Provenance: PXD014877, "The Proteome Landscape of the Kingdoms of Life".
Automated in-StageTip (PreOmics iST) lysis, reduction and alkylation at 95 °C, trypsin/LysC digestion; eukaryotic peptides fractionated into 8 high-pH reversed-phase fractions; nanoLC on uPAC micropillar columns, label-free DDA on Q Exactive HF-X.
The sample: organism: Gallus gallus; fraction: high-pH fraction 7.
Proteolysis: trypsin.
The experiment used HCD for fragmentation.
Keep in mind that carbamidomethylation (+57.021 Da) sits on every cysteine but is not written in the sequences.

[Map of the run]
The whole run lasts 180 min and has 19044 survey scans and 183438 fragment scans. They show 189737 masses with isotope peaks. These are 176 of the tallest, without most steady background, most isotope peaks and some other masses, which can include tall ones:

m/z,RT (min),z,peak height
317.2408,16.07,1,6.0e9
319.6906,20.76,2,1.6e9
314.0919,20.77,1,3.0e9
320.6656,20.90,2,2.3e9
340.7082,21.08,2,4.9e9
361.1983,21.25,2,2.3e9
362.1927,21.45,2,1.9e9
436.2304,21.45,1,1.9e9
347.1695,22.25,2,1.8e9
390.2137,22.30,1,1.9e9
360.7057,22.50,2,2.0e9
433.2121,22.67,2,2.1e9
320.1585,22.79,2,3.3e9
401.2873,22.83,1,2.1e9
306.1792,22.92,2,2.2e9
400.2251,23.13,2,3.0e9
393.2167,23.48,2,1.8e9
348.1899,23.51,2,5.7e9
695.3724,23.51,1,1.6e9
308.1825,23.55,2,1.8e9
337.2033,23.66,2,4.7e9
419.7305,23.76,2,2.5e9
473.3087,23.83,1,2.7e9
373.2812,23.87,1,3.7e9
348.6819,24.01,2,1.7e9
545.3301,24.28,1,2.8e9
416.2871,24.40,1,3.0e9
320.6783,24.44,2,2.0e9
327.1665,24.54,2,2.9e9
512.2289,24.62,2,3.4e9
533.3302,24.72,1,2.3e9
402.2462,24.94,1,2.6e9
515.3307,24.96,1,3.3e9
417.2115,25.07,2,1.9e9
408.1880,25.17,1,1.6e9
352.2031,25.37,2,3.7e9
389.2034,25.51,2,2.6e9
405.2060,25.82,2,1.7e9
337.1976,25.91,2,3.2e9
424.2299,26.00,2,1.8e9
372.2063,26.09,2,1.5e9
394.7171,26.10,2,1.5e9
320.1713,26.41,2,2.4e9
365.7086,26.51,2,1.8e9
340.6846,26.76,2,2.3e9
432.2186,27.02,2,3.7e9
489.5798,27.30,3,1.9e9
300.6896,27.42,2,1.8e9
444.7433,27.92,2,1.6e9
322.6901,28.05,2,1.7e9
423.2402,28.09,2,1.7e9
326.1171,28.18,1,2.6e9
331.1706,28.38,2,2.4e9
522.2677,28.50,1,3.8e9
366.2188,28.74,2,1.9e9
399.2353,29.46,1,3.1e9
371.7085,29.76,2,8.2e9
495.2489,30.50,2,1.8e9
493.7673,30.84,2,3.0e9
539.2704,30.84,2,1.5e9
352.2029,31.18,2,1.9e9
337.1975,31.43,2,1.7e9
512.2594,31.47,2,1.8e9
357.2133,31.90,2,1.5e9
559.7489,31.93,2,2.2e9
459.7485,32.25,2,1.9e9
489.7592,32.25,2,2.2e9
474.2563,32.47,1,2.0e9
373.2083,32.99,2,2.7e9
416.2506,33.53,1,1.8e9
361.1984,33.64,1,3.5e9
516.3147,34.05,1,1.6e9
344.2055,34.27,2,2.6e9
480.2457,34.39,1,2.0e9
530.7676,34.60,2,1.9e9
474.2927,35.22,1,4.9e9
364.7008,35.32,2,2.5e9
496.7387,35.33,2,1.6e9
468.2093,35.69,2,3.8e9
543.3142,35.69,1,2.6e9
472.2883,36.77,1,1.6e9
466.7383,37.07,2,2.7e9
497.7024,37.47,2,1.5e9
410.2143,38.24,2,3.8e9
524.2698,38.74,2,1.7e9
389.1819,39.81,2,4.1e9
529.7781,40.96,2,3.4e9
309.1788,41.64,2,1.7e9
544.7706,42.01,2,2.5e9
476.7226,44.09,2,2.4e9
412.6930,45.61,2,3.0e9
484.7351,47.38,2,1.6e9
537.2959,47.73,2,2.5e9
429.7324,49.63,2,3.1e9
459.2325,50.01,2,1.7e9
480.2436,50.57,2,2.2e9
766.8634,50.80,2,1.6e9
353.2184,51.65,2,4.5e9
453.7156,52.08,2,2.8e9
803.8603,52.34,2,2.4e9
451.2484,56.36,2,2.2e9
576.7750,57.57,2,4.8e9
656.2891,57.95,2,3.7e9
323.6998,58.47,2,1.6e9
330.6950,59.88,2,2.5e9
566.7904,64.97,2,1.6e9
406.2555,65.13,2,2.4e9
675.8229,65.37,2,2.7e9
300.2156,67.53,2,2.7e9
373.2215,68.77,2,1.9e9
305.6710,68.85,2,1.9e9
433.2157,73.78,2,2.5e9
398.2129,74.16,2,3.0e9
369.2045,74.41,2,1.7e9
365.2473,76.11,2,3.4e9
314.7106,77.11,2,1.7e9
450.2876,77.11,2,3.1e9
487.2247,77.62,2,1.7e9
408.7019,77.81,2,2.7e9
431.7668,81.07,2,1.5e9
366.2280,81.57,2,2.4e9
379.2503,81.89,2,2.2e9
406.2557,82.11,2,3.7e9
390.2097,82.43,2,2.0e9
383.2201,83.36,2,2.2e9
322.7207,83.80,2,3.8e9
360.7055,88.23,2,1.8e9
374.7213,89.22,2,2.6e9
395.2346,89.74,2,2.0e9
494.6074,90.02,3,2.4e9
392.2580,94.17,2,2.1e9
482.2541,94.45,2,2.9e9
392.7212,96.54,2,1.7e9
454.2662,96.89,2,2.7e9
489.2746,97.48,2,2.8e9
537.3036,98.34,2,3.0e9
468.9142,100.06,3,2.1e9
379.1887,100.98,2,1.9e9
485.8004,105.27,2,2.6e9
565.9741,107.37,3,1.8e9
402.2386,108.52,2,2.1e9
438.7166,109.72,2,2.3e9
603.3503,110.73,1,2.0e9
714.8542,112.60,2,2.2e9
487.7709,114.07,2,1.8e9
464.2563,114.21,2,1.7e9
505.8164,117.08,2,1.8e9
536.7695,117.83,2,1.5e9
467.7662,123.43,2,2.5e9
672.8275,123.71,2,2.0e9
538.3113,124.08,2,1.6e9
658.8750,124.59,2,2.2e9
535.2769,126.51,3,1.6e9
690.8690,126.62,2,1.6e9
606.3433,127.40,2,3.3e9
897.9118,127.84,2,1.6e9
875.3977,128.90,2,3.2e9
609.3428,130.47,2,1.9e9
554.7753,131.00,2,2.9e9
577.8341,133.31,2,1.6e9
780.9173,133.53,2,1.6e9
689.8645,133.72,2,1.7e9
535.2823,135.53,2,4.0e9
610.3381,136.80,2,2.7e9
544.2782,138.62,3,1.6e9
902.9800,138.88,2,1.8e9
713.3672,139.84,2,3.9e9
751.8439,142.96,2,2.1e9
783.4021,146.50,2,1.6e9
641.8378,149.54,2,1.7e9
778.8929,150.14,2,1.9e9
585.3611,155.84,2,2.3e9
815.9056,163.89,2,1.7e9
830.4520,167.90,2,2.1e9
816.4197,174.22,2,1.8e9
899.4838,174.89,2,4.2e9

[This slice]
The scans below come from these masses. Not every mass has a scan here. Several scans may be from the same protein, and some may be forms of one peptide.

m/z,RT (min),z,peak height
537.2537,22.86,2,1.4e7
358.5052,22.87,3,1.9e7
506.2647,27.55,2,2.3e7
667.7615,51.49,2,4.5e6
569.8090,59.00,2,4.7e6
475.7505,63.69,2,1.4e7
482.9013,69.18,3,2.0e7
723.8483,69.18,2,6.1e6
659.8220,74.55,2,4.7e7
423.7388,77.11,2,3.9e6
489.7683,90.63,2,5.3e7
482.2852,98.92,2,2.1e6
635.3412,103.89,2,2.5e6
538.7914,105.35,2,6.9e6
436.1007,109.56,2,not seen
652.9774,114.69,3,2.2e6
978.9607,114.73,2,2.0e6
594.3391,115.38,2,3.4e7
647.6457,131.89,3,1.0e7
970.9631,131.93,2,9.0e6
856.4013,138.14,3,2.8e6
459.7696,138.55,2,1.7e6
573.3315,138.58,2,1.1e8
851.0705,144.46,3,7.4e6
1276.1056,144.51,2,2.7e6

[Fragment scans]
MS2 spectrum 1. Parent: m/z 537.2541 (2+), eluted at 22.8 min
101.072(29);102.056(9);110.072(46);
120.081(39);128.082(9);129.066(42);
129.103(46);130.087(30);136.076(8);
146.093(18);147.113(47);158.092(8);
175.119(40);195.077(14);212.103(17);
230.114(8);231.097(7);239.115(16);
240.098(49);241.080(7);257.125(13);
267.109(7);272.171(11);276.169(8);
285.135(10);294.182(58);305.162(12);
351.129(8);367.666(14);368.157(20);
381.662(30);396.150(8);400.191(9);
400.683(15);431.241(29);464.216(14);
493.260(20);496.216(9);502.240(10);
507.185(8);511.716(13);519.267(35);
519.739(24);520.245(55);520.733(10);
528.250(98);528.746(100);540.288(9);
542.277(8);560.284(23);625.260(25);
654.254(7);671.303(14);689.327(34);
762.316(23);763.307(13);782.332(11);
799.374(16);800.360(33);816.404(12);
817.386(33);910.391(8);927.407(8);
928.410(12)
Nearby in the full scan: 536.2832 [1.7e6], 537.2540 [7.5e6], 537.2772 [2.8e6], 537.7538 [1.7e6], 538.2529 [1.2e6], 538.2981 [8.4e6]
What each peak is:
a1 101.072
Imm-E 102.056
Imm-H 110.072
Imm-F 120.081
y1-H2O 129.103
y1-NH3 130.087
y1 147.113
b2-H2O 239.115
b2-NH3 240.098
b2 257.125
int. EH 267.109
y2-H2O 276.169
int. HF 285.135
y2 294.182
b3-NH3 368.157
b6-H2O 2+ 381.662
int. EEH 396.150
y6-H2O 2+ 400.191
y6-NH3 2+ 400.683
y3 431.241
y7-H2O 2+ 464.216
b4-H2O 496.216
precursor-H2O 2+ 528.250
precursor-NH3 2+ 528.746
y4-H2O 542.277
y4 560.284
b5-H2O 625.260
y5 689.327
b6-H2O 762.316
b6-NH3 763.307
y6-H2O 799.374
y6-NH3 800.360
y6 817.386
b7 927.407
y7-NH3 928.410
ID: QQQEEHFK - confident, 99%
Source protein: TPX2, microtubule nucleation factor (TPX2, A0A8V0YGC2)

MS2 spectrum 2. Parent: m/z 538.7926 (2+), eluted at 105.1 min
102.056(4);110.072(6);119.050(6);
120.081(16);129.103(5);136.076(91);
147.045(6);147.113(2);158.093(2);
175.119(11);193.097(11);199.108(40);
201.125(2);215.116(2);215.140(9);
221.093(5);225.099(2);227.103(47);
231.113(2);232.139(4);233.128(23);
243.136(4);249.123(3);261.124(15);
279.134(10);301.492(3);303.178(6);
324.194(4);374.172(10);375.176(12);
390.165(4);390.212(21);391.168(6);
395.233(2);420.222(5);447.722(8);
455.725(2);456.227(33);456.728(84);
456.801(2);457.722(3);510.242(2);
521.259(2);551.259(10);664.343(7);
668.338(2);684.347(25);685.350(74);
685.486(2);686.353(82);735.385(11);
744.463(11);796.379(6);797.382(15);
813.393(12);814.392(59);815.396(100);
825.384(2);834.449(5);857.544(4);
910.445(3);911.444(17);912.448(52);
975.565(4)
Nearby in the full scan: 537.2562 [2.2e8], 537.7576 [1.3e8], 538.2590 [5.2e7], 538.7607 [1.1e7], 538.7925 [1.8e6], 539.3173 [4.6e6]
What each peak is:
a1 102.056
y1-NH3 158.093
y1 175.119
a2 215.140
b2 243.136
b3-H2O 324.194
b4-H2O 395.233
y4 420.222
y5 551.259
y6 664.343
y7 735.385
y8 834.449
ID: ELVALMSASR - fairly confident, 90%
Source protein: Leukotriene A(4) hydrolase (RCJMB04_17k12, Q5ZJJ6)

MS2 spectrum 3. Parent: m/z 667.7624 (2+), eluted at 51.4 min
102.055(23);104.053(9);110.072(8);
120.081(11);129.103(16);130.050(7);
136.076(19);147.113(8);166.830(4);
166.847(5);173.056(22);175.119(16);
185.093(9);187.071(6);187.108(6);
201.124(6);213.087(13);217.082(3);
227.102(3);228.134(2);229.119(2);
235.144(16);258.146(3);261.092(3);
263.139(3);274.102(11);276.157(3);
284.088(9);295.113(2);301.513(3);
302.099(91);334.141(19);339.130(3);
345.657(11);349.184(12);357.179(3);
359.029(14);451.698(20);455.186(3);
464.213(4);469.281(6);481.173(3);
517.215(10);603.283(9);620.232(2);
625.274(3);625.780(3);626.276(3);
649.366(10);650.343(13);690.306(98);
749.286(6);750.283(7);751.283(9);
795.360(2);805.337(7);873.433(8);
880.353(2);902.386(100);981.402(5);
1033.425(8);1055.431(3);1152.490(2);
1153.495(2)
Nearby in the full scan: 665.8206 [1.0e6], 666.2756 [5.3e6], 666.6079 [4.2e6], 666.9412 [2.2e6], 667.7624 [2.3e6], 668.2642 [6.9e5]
What each peak is:
Imm-E 102.055
Imm-M 104.053
b2 173.056
y1 175.119
int. PD-CO 185.093
int. GE 187.071
int. PD 213.087
int. PE 227.102
int. EM 261.092
a3 274.102
b3-H2O 284.088
b3 302.099
y6 2+ 345.657
y3 349.184
y8 2+ 451.698
y4 464.213
y9 2+ 517.215
y6 690.306
y7 805.337
y8 902.386
y9 1033.425
ID: DGEMPDPEDSSR - confident, 99%
Source protein: Leukotriene A(4) hydrolase (RCJMB04_17k12, Q5ZJJ6)

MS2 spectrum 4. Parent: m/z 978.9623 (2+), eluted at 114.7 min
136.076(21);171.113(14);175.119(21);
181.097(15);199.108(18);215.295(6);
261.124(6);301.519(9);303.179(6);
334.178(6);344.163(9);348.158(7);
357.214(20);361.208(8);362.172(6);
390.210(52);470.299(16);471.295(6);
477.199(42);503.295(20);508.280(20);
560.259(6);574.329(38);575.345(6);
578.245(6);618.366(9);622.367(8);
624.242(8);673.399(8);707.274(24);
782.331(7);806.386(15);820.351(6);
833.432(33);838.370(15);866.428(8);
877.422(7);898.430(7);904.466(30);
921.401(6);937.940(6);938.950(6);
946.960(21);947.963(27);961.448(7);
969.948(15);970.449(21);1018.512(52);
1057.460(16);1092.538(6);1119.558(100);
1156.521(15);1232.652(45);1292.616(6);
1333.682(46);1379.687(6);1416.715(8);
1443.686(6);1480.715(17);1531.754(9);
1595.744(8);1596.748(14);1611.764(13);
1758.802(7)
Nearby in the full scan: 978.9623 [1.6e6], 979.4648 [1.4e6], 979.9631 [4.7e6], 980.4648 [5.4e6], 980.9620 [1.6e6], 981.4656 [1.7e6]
What each peak is:
Imm-Y 136.076
a2 171.113
y1 175.119
b2-H2O 181.097
b2 199.108
y2 303.179
a3 334.178
b3-H2O 344.163
b3 362.172
y3 390.210
b4 477.199
y4 503.295
y5 574.329
b5 624.242
y6 673.399
b6-H2O 707.274
b7-H2O 820.351
y7 833.432
b7 838.370
y8 904.466
b8-H2O 921.401
precursor-CH4SO 2+ 946.960
precursor-H2O 2+ 969.948
precursor-NH3 2+ 970.449
y9 1018.512
y10 1119.558
y11 1232.652
y12 1333.682
y13 1480.715
y14-CH4SO 1531.754
y14 1595.744
y14 iso1 1596.748
y15 1758.802
ID: PTYDM(ox)TLTNACVALSQR - confident, 99%
Source protein: Leukotriene A(4) hydrolase (RCJMB04_17k12, Q5ZJJ6)

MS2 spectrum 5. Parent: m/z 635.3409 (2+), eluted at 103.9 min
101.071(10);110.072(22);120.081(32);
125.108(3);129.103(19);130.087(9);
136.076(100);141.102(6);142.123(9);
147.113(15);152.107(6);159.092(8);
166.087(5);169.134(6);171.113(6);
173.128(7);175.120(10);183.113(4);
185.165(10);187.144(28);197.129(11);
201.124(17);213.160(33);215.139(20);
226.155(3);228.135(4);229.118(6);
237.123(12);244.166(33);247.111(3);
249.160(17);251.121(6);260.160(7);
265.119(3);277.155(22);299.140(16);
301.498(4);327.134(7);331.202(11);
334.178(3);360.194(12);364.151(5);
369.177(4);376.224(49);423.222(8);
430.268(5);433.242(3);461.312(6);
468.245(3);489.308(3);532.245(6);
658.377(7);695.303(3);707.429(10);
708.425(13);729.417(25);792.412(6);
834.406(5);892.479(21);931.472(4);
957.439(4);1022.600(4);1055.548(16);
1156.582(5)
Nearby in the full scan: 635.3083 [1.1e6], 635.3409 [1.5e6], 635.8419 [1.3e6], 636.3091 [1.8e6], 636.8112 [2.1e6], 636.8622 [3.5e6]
What each peak is:
y1-H2O 129.103
y1-NH3 130.087
Imm-Y 136.076
y1 147.113
a2 187.144
b2-H2O 197.129
b2 215.139
y2-H2O 226.155
y2 244.166
b3-H2O 360.194
int. YAE 364.151
y4 430.268
y6 658.377
y7 729.417
y8 892.479
y9 1055.548
y10 1156.582
ID: LTYYAEVSVPK - confident, 99%
Source protein: Leukotriene A(4) hydrolase (RCJMB04_17k12, Q5ZJJ6)

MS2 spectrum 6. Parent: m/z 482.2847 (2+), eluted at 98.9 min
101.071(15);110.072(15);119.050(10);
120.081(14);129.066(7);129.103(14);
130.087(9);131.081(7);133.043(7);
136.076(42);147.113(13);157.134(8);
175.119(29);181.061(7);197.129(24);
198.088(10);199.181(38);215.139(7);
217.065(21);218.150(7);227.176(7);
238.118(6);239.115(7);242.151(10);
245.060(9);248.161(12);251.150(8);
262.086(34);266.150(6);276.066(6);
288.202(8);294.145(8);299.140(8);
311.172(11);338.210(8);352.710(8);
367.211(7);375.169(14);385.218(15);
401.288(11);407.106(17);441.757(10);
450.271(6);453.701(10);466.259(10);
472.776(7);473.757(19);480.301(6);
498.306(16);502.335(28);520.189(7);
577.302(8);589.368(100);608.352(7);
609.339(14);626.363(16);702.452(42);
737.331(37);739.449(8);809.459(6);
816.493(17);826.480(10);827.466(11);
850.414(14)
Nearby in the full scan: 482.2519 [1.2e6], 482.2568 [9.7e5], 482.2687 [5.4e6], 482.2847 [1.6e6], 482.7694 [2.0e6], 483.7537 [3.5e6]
What each peak is:
Imm-Q 101.071
Imm-H 110.072
y1-H2O 129.103
y1-NH3 130.087
y1 147.113
a2 197.129
y2 248.161
b3 338.210
y3-H2O 367.211
y3 385.218
b4 466.259
y4-H2O 480.301
y4 498.306
y5-H2O 608.352
y5-NH3 609.339
y5 626.363
y6 739.449
ID: (pyro)-QLLQLHTK - tentative, 50%; alternatively (pyro)-QILQLHTK - tentative, 50%
Mass alone cannot separate the I and L versions.
Source protein: RNA-directed DNA polymerase (A0A8D0TVG2, Sus scrofa)
Likely also present: M(ox)NLSTLLR (2+), giving y1 175.119, b2 262.086, y2 288.202, b3 375.169, y3 401.288, y4 502.335, y5 589.368, y6 702.452, y7 816.493

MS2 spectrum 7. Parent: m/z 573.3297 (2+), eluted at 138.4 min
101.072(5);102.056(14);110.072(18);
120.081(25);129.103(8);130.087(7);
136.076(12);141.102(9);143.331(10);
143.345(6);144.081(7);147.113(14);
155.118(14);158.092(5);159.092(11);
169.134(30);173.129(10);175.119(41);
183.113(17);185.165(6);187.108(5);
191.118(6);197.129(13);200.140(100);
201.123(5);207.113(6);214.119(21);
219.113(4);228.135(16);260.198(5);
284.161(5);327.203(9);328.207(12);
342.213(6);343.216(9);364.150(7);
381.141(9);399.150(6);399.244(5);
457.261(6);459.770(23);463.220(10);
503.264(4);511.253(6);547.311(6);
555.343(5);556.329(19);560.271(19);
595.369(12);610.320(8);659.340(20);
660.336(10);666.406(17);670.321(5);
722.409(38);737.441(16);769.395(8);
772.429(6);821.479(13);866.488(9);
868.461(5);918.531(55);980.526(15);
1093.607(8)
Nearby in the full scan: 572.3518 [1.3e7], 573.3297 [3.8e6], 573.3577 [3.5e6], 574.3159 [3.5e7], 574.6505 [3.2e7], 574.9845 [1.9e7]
What each peak is:
Imm-E 102.056
Imm-F 120.081
y1-H2O 129.103
y1-NH3 130.087
y1 147.113
a2 200.140
b2 228.135
y2 260.198
int. PVS 284.161
int. SFE 364.150
y8 2+ 459.770
int. VSFE 463.220
int. PVSFE 560.271
int. PVSFEV 659.340
y6 722.409
b7-H2O 769.395
y7 821.479
b8-H2O 868.461
y8 918.531
ID: NIPVSFEVIK - confident, 99%
Source protein: Double-stranded RNA-binding protein Staufen homolog 2 (STAU2, A0A8V0XED3)
Likely also present: QGTELVLNEAAGHLLR (3+), giving y1 175.119, y5 595.369, y6 666.406, y7 737.441, y8 866.488, y9 980.526, y10 1093.607

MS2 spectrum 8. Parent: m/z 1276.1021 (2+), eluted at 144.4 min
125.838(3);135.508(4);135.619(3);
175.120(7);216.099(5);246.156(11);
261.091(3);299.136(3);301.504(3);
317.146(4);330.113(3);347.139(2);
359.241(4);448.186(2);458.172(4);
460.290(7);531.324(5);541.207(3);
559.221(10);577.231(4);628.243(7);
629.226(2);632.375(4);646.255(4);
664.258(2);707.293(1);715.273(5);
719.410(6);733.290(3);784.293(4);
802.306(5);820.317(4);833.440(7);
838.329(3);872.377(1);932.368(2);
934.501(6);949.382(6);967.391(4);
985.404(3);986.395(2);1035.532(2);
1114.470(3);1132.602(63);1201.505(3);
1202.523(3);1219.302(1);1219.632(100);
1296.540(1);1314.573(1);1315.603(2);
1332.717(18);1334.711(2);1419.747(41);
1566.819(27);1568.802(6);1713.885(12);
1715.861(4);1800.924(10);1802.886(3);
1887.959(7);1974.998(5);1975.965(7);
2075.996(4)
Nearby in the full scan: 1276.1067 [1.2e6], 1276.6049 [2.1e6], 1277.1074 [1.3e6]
What each peak is:
y1 175.120
int. SQ 216.099
y2 246.156
b2 261.091
int. SQT-H2O 299.136
int. SQT 317.146
b3-H2O 330.113
int. MSQ 347.139
y3 359.241
int. MSQT 448.186
b4-H2O 458.172
y4 460.290
y5 531.324
b5-H2O 559.221
b5 577.231
y6 632.375
b6-H2O 646.255
b6 664.258
y7 719.410
b7-H2O 733.290
b8-H2O 820.317
y8 833.440
b8 838.329
y9 934.501
b9-H2O 967.391
b9 985.404
y11 1132.602
y12 1219.632
b12-H2O 1314.573
y13 1332.717
y14 1419.747
y15 1566.819
y16 1713.885
y17 1800.924
y18 1887.959
y19 1974.998
ID: EMSQTSSSFFSISPTTNSTATIAR - confident, 99%
Source protein: Double-stranded RNA-binding protein Staufen homolog 2 (STAU2, A0A8V0XED3)

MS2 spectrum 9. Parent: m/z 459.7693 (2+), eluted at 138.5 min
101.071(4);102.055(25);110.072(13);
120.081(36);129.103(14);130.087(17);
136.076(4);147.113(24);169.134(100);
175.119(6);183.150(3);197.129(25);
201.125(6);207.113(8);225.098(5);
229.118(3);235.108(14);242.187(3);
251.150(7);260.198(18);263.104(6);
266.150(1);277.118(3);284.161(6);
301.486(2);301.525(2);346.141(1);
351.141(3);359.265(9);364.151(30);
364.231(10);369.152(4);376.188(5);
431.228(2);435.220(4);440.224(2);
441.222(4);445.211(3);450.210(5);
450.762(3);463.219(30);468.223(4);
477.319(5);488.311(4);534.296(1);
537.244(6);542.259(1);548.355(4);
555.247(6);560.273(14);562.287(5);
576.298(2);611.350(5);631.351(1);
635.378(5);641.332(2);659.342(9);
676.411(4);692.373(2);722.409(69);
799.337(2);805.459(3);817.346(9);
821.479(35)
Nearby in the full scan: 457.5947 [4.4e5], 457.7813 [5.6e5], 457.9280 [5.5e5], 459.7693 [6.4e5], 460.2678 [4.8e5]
Relative to scan 7, the neutral mass is about 227.12 Da lighter. Shared peaks include scan 7's y1, y2, y6 and y7.
What each peak is:
Imm-E 102.055
Imm-F 120.081
y1-H2O 129.103
y1-NH3 130.087
y1 147.113
a2 169.134
b2 197.129
int. EV-CO 201.125
int. SF-CO 207.113
int. EV 229.118
int. SF 235.108
y2-H2O 242.187
y2 260.198
b3-H2O 266.150
int. FE 277.118
b3 284.161
int. SFE-H2O 346.141
y3 359.265
int. SFE 364.151
int. FEV 376.188
b4 431.228
precursor-H2O 2+ 450.762
int. VSFE 463.219
y4 488.311
b5-H2O 542.259
b5 560.273
a6 631.351
y5 635.378
b6-H2O 641.332
b6 659.342
y6 722.409
y7 821.479
ID: PVSFEVIK - fairly confident, 95%
Source protein: Double-stranded RNA-binding protein Staufen homolog 2 (STAU2, A0A8V0XED3)

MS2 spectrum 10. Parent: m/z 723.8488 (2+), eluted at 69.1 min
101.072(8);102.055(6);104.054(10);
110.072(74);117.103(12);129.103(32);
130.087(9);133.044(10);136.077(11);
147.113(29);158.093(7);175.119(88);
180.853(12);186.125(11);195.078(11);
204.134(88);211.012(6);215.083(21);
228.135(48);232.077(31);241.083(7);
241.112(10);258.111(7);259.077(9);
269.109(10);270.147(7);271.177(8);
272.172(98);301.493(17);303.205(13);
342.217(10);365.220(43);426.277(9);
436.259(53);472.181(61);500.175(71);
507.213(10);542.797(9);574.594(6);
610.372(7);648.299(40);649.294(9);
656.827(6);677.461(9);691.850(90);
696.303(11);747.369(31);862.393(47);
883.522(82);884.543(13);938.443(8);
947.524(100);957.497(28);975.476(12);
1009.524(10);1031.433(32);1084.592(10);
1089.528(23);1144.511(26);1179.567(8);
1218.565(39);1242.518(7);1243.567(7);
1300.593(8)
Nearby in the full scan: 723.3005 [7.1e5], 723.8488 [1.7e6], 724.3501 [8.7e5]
What each peak is:
Imm-M 104.054
Imm-H 110.072
y1-H2O 129.103
y1-NH3 130.087
Imm-C(cam) 133.044
y1 147.113
y2-H2O 186.125
y2 204.134
b2 232.077
y3 303.205
a4 472.181
b4 500.175
b9-H2O 2+ 507.213
y10 2+ 542.797
precursor-CH4SO 2+ 691.850
b6 696.303
y9 947.524
b9 1031.433
y10 1084.592
b10 1144.511
b11-CH4SO 1179.567
b11 1243.567
b12 1300.593
ID: ACMHPVTSM(ox)LVGK - confident, 99%
Source protein: Leukotriene A(4) hydrolase (RCJMB04_17k12, Q5ZJJ6)

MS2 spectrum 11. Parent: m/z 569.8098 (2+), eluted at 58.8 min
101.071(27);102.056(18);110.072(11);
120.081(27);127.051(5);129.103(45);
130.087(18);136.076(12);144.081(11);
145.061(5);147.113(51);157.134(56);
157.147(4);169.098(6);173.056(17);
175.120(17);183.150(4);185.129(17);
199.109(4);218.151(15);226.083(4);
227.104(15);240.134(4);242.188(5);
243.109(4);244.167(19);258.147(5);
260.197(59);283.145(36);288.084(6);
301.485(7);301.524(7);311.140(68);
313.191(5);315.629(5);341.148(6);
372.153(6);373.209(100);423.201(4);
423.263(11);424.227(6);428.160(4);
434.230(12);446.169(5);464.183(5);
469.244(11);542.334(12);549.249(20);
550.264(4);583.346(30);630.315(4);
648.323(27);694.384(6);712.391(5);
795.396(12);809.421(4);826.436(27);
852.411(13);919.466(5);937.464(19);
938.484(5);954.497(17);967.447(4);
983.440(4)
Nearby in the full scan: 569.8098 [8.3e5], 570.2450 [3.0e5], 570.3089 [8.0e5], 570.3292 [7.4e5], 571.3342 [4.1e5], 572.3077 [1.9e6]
What each peak is:
Imm-Q 101.071
Imm-E 102.056
y1-H2O 129.103
y1-NH3 130.087
y1 147.113
a2 157.134
b2 185.129
y2-H2O 258.147
b3 313.191
int. NEP 341.148
int. QNE 372.153
y3 373.209
y8-NH3 2+ 469.244
y5 583.346
y6-H2O 694.384
y6 712.391
y7 826.436
y8-NH3 937.464
y8 954.497
ID: ALQNEPIPEK - confident, 99%
Source protein: Double-stranded RNA-binding protein Staufen homolog 2 (STAU2, A0A8V0XED3)

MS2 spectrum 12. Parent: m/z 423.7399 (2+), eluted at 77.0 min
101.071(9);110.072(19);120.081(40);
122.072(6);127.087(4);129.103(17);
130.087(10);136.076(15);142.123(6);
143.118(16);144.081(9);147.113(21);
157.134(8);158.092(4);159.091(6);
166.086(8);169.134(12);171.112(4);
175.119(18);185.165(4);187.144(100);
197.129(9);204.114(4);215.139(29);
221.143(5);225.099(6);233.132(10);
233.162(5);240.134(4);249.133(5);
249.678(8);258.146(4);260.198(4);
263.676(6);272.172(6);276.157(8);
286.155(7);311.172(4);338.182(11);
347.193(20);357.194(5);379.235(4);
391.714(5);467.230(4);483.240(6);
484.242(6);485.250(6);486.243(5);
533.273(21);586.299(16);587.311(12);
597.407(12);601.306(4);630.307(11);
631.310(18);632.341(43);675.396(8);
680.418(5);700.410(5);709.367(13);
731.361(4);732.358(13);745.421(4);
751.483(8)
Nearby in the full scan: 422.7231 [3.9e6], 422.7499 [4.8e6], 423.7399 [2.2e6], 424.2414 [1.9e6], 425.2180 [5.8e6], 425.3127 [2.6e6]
What each peak is:
y1-H2O 129.103
y1-NH3 130.087
y1 147.113
Imm-W 159.091
a2 187.144
b2-H2O 197.129
b2 215.139
y2-H2O 258.146
y2 276.157
y3 347.193
int. VWA 357.194
y4 533.273
y5 632.341
y6 745.421
ID: TLVWAEK - confident, 99%
Source protein: Leukotriene A(4) hydrolase (RCJMB04_17k12, Q5ZJJ6)

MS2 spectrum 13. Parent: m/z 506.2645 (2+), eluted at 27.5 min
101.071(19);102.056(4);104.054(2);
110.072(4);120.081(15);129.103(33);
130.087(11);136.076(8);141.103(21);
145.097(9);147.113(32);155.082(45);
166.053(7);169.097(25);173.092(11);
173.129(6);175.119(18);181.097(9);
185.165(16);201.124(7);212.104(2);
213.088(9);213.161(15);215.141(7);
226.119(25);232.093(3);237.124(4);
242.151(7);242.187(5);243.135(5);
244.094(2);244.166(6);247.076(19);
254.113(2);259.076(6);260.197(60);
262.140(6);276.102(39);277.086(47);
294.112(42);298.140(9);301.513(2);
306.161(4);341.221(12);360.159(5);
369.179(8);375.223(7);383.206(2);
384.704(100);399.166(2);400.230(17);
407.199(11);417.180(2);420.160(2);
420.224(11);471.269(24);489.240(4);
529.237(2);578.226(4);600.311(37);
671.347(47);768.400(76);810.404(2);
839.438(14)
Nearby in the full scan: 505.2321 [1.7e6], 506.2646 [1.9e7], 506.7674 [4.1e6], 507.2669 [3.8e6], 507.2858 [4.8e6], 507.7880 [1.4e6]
What each peak is:
Imm-Q 101.071
Imm-E 102.056
int. AP-CO 141.103
a2 145.097
b2-H2O 155.082
int. AP 169.097
b2 173.092
y1 175.119
b3-H2O 226.119
int. PAE 298.140
int. APAE 369.179
y3-NH3 383.206
y7 2+ 384.704
y3 400.230
y8 2+ 420.224
y4 471.269
y5 600.311
y6 671.347
y7 768.400
y8 839.438
ID: ATAPAEAPQR - confident, 99%
Source protein: TPX2, microtubule nucleation factor (TPX2, A0A8V0YGC2)

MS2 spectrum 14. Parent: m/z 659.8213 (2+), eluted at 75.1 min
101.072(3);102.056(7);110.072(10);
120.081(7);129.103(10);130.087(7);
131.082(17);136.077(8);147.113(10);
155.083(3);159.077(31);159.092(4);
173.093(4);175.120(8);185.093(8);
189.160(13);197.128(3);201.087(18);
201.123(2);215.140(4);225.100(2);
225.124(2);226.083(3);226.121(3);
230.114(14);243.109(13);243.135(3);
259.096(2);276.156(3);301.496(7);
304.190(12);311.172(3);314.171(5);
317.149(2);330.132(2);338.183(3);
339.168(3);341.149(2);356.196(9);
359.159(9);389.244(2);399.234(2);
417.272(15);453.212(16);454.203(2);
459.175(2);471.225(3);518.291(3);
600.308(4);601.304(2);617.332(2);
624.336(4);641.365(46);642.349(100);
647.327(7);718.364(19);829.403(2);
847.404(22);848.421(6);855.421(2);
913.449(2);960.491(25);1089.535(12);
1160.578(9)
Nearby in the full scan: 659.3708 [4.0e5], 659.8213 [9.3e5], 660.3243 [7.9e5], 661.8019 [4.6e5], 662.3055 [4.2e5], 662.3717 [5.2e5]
What each peak is:
Imm-E 102.056
y1-H2O 129.103
y1-NH3 130.087
a2 131.082
y1 147.113
b2 159.077
b3 230.114
y2 276.156
int. AEL 314.171
int. EAE 330.132
b4-H2O 341.149
b4 359.159
y3 389.244
int. EAEE 459.175
y5 647.327
y6 718.364
y7-H2O 829.403
y7 847.404
y8 960.491
y9 1089.535
y10 1160.578
ID: SAAELEAEEIEK - confident, 99%
Source protein: TPX2, microtubule nucleation factor (TPX2, A0A8V0YGC2)

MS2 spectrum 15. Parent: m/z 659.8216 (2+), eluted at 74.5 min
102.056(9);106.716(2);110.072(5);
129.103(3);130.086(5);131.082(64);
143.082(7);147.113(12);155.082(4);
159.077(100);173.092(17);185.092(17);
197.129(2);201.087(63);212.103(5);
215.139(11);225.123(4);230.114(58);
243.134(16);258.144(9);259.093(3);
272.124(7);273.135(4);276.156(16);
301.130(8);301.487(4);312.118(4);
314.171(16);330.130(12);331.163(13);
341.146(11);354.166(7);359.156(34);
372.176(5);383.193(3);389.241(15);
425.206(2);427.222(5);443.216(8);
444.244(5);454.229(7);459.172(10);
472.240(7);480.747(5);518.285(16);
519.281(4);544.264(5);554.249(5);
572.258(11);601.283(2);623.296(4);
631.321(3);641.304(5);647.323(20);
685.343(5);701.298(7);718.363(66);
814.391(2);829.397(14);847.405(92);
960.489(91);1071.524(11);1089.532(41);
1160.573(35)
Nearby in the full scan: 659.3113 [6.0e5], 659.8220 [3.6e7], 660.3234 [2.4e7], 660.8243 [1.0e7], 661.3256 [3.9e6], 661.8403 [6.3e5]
The same precursor as scan 14. Recurring here: that scan's y2, y3, y5, y6, y7, y8, y9 and y10.
What each peak is:
Imm-E 102.056
y1-H2O 129.103
y1-NH3 130.086
a2 131.082
int. AA 143.082
y1 147.113
b2 159.077
int. AE-CO 173.092
int. AE 201.087
b3-H2O 212.103
int. EL-CO 215.139
int. EL-H2O 225.123
b3 230.114
int. EL 243.134
y2-H2O 258.144
int. EE 259.093
int. AAE 272.124
y2 276.156
int. EAE-H2O 312.118
int. AEL 314.171
int. EAE 330.130
a4 331.163
b4-H2O 341.146
int. ELE-H2O 354.166
b4 359.156
int. ELE 372.176
y3 389.241
int. AELE 443.216
a5 444.244
b5-H2O 454.229
int. EAEE 459.172
b5 472.240
y8 2+ 480.747
y4 518.285
b6 601.283
y5 647.323
y6 718.363
y7-H2O 829.397
y7 847.405
y8 960.489
y9-H2O 1071.524
y9 1089.532
y10 1160.573
ID: SAAELEAEEIEK - confident, 99%
Source protein: TPX2, microtubule nucleation factor (TPX2, A0A8V0YGC2)

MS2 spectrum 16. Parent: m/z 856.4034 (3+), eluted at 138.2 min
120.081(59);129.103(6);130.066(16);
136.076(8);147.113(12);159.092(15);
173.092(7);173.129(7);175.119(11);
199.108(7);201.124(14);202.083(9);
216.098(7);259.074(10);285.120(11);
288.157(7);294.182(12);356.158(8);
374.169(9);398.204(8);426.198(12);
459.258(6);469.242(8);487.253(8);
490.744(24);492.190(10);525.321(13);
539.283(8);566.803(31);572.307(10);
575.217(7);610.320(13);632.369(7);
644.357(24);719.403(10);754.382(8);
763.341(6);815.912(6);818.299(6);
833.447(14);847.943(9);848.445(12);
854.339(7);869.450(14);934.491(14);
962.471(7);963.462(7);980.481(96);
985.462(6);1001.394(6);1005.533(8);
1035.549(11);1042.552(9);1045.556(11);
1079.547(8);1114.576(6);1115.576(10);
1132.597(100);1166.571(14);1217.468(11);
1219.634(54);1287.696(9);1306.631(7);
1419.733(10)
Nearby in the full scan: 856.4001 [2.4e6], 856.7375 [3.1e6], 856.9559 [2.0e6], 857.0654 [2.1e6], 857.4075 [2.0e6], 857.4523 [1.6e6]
Against scan 8, this peptide measures about 16.00 Da heavier. The peaks in common include scan 8's y1, y6, y7, y8, y9, y11, y12 and y14. Shifted by that mass: scan 8's b9 to 1001.394.
What each peak is:
Imm-F 120.081
int. TA 173.092
int. SI-CO 173.129
y1 175.119
int. PT 199.108
int. SI 201.124
int. NS 202.083
int. SQ 216.098
b2-H2O 259.074
int. SIS 288.157
int. NSTA 374.169
y11 2+ 566.803
b5-H2O 575.217
y12 2+ 610.320
y6 632.369
y7 719.403
y8 833.447
y16-H2O 2+ 848.445
y9 934.491
b9 1001.394
y10 1035.549
y11-H2O 1114.576
y11-NH3 1115.576
y11 1132.597
b11-H2O 1217.468
y12 1219.634
y14 1419.733
ID: EM(ox)SQTSSSFFSISPTTNSTATIAR - fairly confident, 90%
Source protein: Double-stranded RNA-binding protein Staufen homolog 2 (STAU2, A0A8V0XED3)

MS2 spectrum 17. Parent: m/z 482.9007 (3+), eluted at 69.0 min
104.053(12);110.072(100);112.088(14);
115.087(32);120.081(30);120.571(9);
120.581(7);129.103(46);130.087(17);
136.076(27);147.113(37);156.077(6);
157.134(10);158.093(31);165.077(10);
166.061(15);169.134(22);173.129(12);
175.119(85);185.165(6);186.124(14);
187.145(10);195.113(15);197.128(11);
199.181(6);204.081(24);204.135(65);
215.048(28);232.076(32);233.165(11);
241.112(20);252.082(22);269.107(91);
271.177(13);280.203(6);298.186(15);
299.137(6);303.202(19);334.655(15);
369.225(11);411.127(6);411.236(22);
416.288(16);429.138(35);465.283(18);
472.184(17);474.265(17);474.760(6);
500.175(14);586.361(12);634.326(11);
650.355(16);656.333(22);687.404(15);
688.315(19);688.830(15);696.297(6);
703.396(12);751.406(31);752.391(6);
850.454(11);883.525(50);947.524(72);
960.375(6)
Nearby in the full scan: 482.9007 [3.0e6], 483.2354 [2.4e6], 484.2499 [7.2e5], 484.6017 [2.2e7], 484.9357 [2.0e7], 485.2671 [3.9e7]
Same neutral mass as scan 10, in a different charge state and at about the same time. The peaks in common include scan 10's b2, b4, b6, y1, y2, y3 and y9.
What each peak is:
Imm-M 104.053
Imm-H 110.072
y1-H2O 129.103
y1-NH3 130.087
y1 147.113
y2-H2O 186.124
a2 204.081
y2 204.135
b2 232.076
y3 303.202
y4 416.288
int. CMH 429.138
y9 2+ 474.265
b4 500.175
y6-CH4SO 586.361
y6 650.355
y7-CH4SO 687.404
b6 696.297
y7 751.406
y9-CH4SO 883.525
y9 947.524
ID: ACMHPVTSM(ox)LVGK - confident, 99%
Source protein: Leukotriene A(4) hydrolase (RCJMB04_17k12, Q5ZJJ6)

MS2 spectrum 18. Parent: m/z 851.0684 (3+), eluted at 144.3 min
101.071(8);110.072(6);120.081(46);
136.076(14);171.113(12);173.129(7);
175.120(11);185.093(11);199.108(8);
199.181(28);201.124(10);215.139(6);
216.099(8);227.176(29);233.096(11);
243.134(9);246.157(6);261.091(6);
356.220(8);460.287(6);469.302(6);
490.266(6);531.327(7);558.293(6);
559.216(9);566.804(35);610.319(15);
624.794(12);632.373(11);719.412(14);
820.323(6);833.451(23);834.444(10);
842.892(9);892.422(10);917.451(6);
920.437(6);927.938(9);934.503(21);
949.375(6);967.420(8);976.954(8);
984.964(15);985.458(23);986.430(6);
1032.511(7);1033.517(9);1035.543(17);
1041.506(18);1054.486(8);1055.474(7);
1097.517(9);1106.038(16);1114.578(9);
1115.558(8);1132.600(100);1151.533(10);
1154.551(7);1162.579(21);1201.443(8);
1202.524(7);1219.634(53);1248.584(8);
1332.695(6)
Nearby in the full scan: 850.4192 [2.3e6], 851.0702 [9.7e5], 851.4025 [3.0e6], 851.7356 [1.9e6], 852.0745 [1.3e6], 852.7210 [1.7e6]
The same neutral mass as scan 8, in a different charge state and at about the same time. Recurring here: that scan's y4, y5, y6, y7, y8, y9, y11 and y12.
What each peak is:
Imm-Q 101.071
Imm-F 120.081
int. PT-CO 171.113
int. SI-CO 173.129
y1 175.120
int. SP 185.093
int. PT 199.108
int. SI 201.124
int. TI 215.139
int. SQ 216.099
a2 233.096
y2 246.157
b2 261.091
y4 460.287
y5 531.327
y11-NH3 2+ 558.293
b5-H2O 559.216
y11 2+ 566.804
y12 2+ 610.319
y6 632.373
y7 719.412
b8-H2O 820.323
y8 833.451
y9 934.503
y10 1035.543
y11-H2O 1114.578
y11 1132.600
y12 1219.634
ID: EMSQTSSSFFSISPTTNSTATIAR - confident, 99%
Source protein: Double-stranded RNA-binding protein Staufen homolog 2 (STAU2, A0A8V0XED3)

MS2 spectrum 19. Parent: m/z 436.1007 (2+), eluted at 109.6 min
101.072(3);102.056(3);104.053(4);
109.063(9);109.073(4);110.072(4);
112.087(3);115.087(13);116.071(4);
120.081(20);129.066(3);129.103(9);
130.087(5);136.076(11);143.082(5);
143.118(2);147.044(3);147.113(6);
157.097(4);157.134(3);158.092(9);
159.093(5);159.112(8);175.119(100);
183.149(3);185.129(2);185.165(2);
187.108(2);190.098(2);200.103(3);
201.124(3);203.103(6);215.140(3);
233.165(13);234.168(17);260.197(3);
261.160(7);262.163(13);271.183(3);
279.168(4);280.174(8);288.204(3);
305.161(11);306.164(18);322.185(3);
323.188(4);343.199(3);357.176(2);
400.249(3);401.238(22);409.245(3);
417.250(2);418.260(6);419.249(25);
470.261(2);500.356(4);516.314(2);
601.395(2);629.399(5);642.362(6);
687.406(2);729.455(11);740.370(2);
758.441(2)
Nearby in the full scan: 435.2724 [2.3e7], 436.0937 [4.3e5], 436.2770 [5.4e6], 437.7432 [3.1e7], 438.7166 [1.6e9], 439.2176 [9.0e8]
What each peak is: none
ID: unassigned

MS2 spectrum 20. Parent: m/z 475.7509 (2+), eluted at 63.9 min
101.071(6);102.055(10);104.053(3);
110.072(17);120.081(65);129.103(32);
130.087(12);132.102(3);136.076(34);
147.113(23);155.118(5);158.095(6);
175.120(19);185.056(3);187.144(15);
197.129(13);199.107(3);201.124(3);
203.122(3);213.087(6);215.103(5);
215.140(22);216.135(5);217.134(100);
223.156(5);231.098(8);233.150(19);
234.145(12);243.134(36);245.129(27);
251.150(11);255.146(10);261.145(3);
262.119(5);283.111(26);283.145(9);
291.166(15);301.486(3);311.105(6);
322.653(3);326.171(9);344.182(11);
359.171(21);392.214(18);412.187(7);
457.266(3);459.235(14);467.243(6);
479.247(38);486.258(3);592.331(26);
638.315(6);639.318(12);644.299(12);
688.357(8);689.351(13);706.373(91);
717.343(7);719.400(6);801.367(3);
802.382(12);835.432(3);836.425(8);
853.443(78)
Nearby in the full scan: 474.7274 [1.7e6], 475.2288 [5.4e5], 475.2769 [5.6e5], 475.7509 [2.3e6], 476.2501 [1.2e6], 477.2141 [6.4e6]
What each peak is:
Imm-F 120.081
y1-H2O 129.103
y1-NH3 130.087
y1 147.113
int. LS 201.124
y2-H2O 216.135
a2 217.134
y2 234.145
b2 245.129
int. FN 262.119
y3 291.166
b3 359.171
y4 392.214
precursor-NH3 2+ 467.243
y5 479.247
y6 592.331
y7-H2O 688.357
y7-NH3 689.351
y7 706.373
y8-H2O 835.432
y8 853.443
ID: PFNLSTGSK - confident, 99%
Source protein: TPX2, microtubule nucleation factor (TPX2, A0A8V0YGC2)

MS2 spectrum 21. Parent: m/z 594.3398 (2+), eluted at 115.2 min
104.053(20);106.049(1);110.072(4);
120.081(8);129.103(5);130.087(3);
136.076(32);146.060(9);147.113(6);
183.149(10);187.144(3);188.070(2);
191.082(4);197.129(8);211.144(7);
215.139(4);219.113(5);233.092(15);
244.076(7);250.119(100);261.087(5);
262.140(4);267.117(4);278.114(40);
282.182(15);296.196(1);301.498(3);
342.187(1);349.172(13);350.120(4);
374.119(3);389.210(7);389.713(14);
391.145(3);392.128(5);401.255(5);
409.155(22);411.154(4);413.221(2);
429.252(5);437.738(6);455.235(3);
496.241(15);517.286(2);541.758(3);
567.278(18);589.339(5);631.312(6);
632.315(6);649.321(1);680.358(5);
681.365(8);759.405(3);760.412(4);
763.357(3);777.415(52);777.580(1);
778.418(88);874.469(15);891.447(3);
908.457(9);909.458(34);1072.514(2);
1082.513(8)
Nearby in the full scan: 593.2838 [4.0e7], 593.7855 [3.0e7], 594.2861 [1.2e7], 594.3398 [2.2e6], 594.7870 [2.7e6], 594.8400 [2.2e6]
What each peak is:
Imm-M 104.053
y1-H2O 129.103
y1-NH3 130.087
y1 147.113
a2 187.144
b2-H2O 197.129
b2 215.139
b3-H2O 296.196
y7 2+ 389.210
y8 2+ 437.738
y5 589.339
y7-H2O 759.405
y7 777.415
y8 874.469
ID: LTVPSTPTMLK - leaning, 75%
Source protein: TPX2, microtubule nucleation factor (TPX2, A0A8V0YGC2), if the peptide is right
Likely also present: NYMPLAFSDK (2+), giving y2 262.140, b2 278.114, y3 349.172, b3 409.155, y4 496.241, y5 567.278, y6 680.358, y8 908.457

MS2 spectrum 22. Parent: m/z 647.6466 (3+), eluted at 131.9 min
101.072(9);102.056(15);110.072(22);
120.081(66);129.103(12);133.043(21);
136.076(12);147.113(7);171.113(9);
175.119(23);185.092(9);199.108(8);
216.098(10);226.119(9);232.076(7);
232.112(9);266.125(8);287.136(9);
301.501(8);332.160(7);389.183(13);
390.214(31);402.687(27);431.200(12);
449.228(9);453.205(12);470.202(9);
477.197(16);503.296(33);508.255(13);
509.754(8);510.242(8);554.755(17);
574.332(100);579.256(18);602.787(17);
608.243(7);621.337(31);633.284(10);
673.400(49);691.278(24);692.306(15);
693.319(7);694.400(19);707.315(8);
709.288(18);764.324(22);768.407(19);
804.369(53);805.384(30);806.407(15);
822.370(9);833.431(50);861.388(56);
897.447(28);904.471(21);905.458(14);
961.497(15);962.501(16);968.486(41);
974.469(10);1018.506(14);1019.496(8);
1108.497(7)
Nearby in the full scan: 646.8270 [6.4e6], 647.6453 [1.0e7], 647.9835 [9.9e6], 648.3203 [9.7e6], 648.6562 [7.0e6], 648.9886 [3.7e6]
Relative to scan 4, the neutral mass is about 15.99 Da lighter. Shared peaks include that scan's y1, y3, y4, y5, y6, y7, y8 and y9. Shifted by that mass: that scan's b5 to 608.243, b7 to 822.370.
What each peak is:
Imm-Q 101.072
Imm-C(cam) 133.043
Imm-Y 136.076
a2 171.113
y1 175.119
b2 199.108
int. TNA 287.136
y3 390.214
b4 477.197
y4 503.296
y9 2+ 509.754
y5 574.332
b5 608.243
y6 673.400
b6-H2O 691.278
b6 709.288
b7-H2O 804.369
b7 822.370
y7 833.431
y8 904.471
y9 1018.506
b10 1108.497
ID: PTYDMTLTNACVALSQR - confident, 99%
Source protein: Leukotriene A(4) hydrolase (RCJMB04_17k12, Q5ZJJ6)

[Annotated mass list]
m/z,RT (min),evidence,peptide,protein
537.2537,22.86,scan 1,QQQEEHFK,TPX2
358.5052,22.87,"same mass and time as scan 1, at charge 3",QQQEEHFK,TPX2
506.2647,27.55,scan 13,ATAPAEAPQR,TPX2
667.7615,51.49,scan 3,DGEMPDPEDSSR,Leukotriene A(4) hydrolase (Q5ZJJ6)
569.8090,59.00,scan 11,ALQNEPIPEK,STAU2
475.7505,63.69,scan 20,PFNLSTGSK,TPX2
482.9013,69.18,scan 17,ACMHPVTSM(ox)LVGK,Leukotriene A(4) hydrolase (Q5ZJJ6)
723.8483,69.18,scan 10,ACMHPVTSM(ox)LVGK,Leukotriene A(4) hydrolase (Q5ZJJ6)
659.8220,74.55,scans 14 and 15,SAAELEAEEIEK,TPX2
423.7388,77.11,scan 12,TLVWAEK,Leukotriene A(4) hydrolase (Q5ZJJ6)
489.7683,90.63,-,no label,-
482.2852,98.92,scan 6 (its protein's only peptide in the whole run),(pyro)-QLLQLHTK (I or L uncertain),RNA-directed DNA polymerase (A0A8D0TVG2) (rests on one peptide)
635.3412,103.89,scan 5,LTYYAEVSVPK,Leukotriene A(4) hydrolase (Q5ZJJ6)
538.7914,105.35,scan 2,ELVALMSASR,Leukotriene A(4) hydrolase (Q5ZJJ6)
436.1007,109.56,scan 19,no label,-
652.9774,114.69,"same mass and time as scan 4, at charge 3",PTYDM(ox)TLTNACVALSQR,Leukotriene A(4) hydrolase (Q5ZJJ6)
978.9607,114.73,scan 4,PTYDM(ox)TLTNACVALSQR,Leukotriene A(4) hydrolase (Q5ZJJ6)
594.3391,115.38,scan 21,LTVPSTPTMLK (uncertain),"TPX2, if the peptide is right"
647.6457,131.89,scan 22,PTYDMTLTNACVALSQR,Leukotriene A(4) hydrolase (Q5ZJJ6)
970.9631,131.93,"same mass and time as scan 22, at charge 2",PTYDMTLTNACVALSQR,Leukotriene A(4) hydrolase (Q5ZJJ6)
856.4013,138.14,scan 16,EM(ox)SQTSSSFFSISPTTNSTATIAR,STAU2
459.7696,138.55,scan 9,PVSFEVIK,STAU2
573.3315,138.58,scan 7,NIPVSFEVIK,STAU2
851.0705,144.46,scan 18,EMSQTSSSFFSISPTTNSTATIAR,STAU2
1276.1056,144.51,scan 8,EMSQTSSSFFSISPTTNSTATIAR,STAU2

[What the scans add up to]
- Scans 1, 13, 14, 15 and 20: 4 peptides of TPX2, microtubule nucleation factor (TPX2, A0A8V0YGC2). These scans cover residues 102-111, 305-313, 383-394 and 447-454 of its 746 residues. Scan 21 may belong here too.
- Scans 2, 3, 4, 5, 10, 12, 17 and 22: 6 peptides of Leukotriene A(4) hydrolase (RCJMB04_17k12, Q5ZJJ6). These scans cover residues 155-187, 219-225, 459-475 and 594-606 of its 612 residues.
- Scans 7, 8, 9, 11, 16 and 18: 4 peptides of Double-stranded RNA-binding protein Staufen homolog 2 (STAU2, A0A8V0XED3). These scans cover residues 204-213, 246-255 and 469-492 of its 634 residues.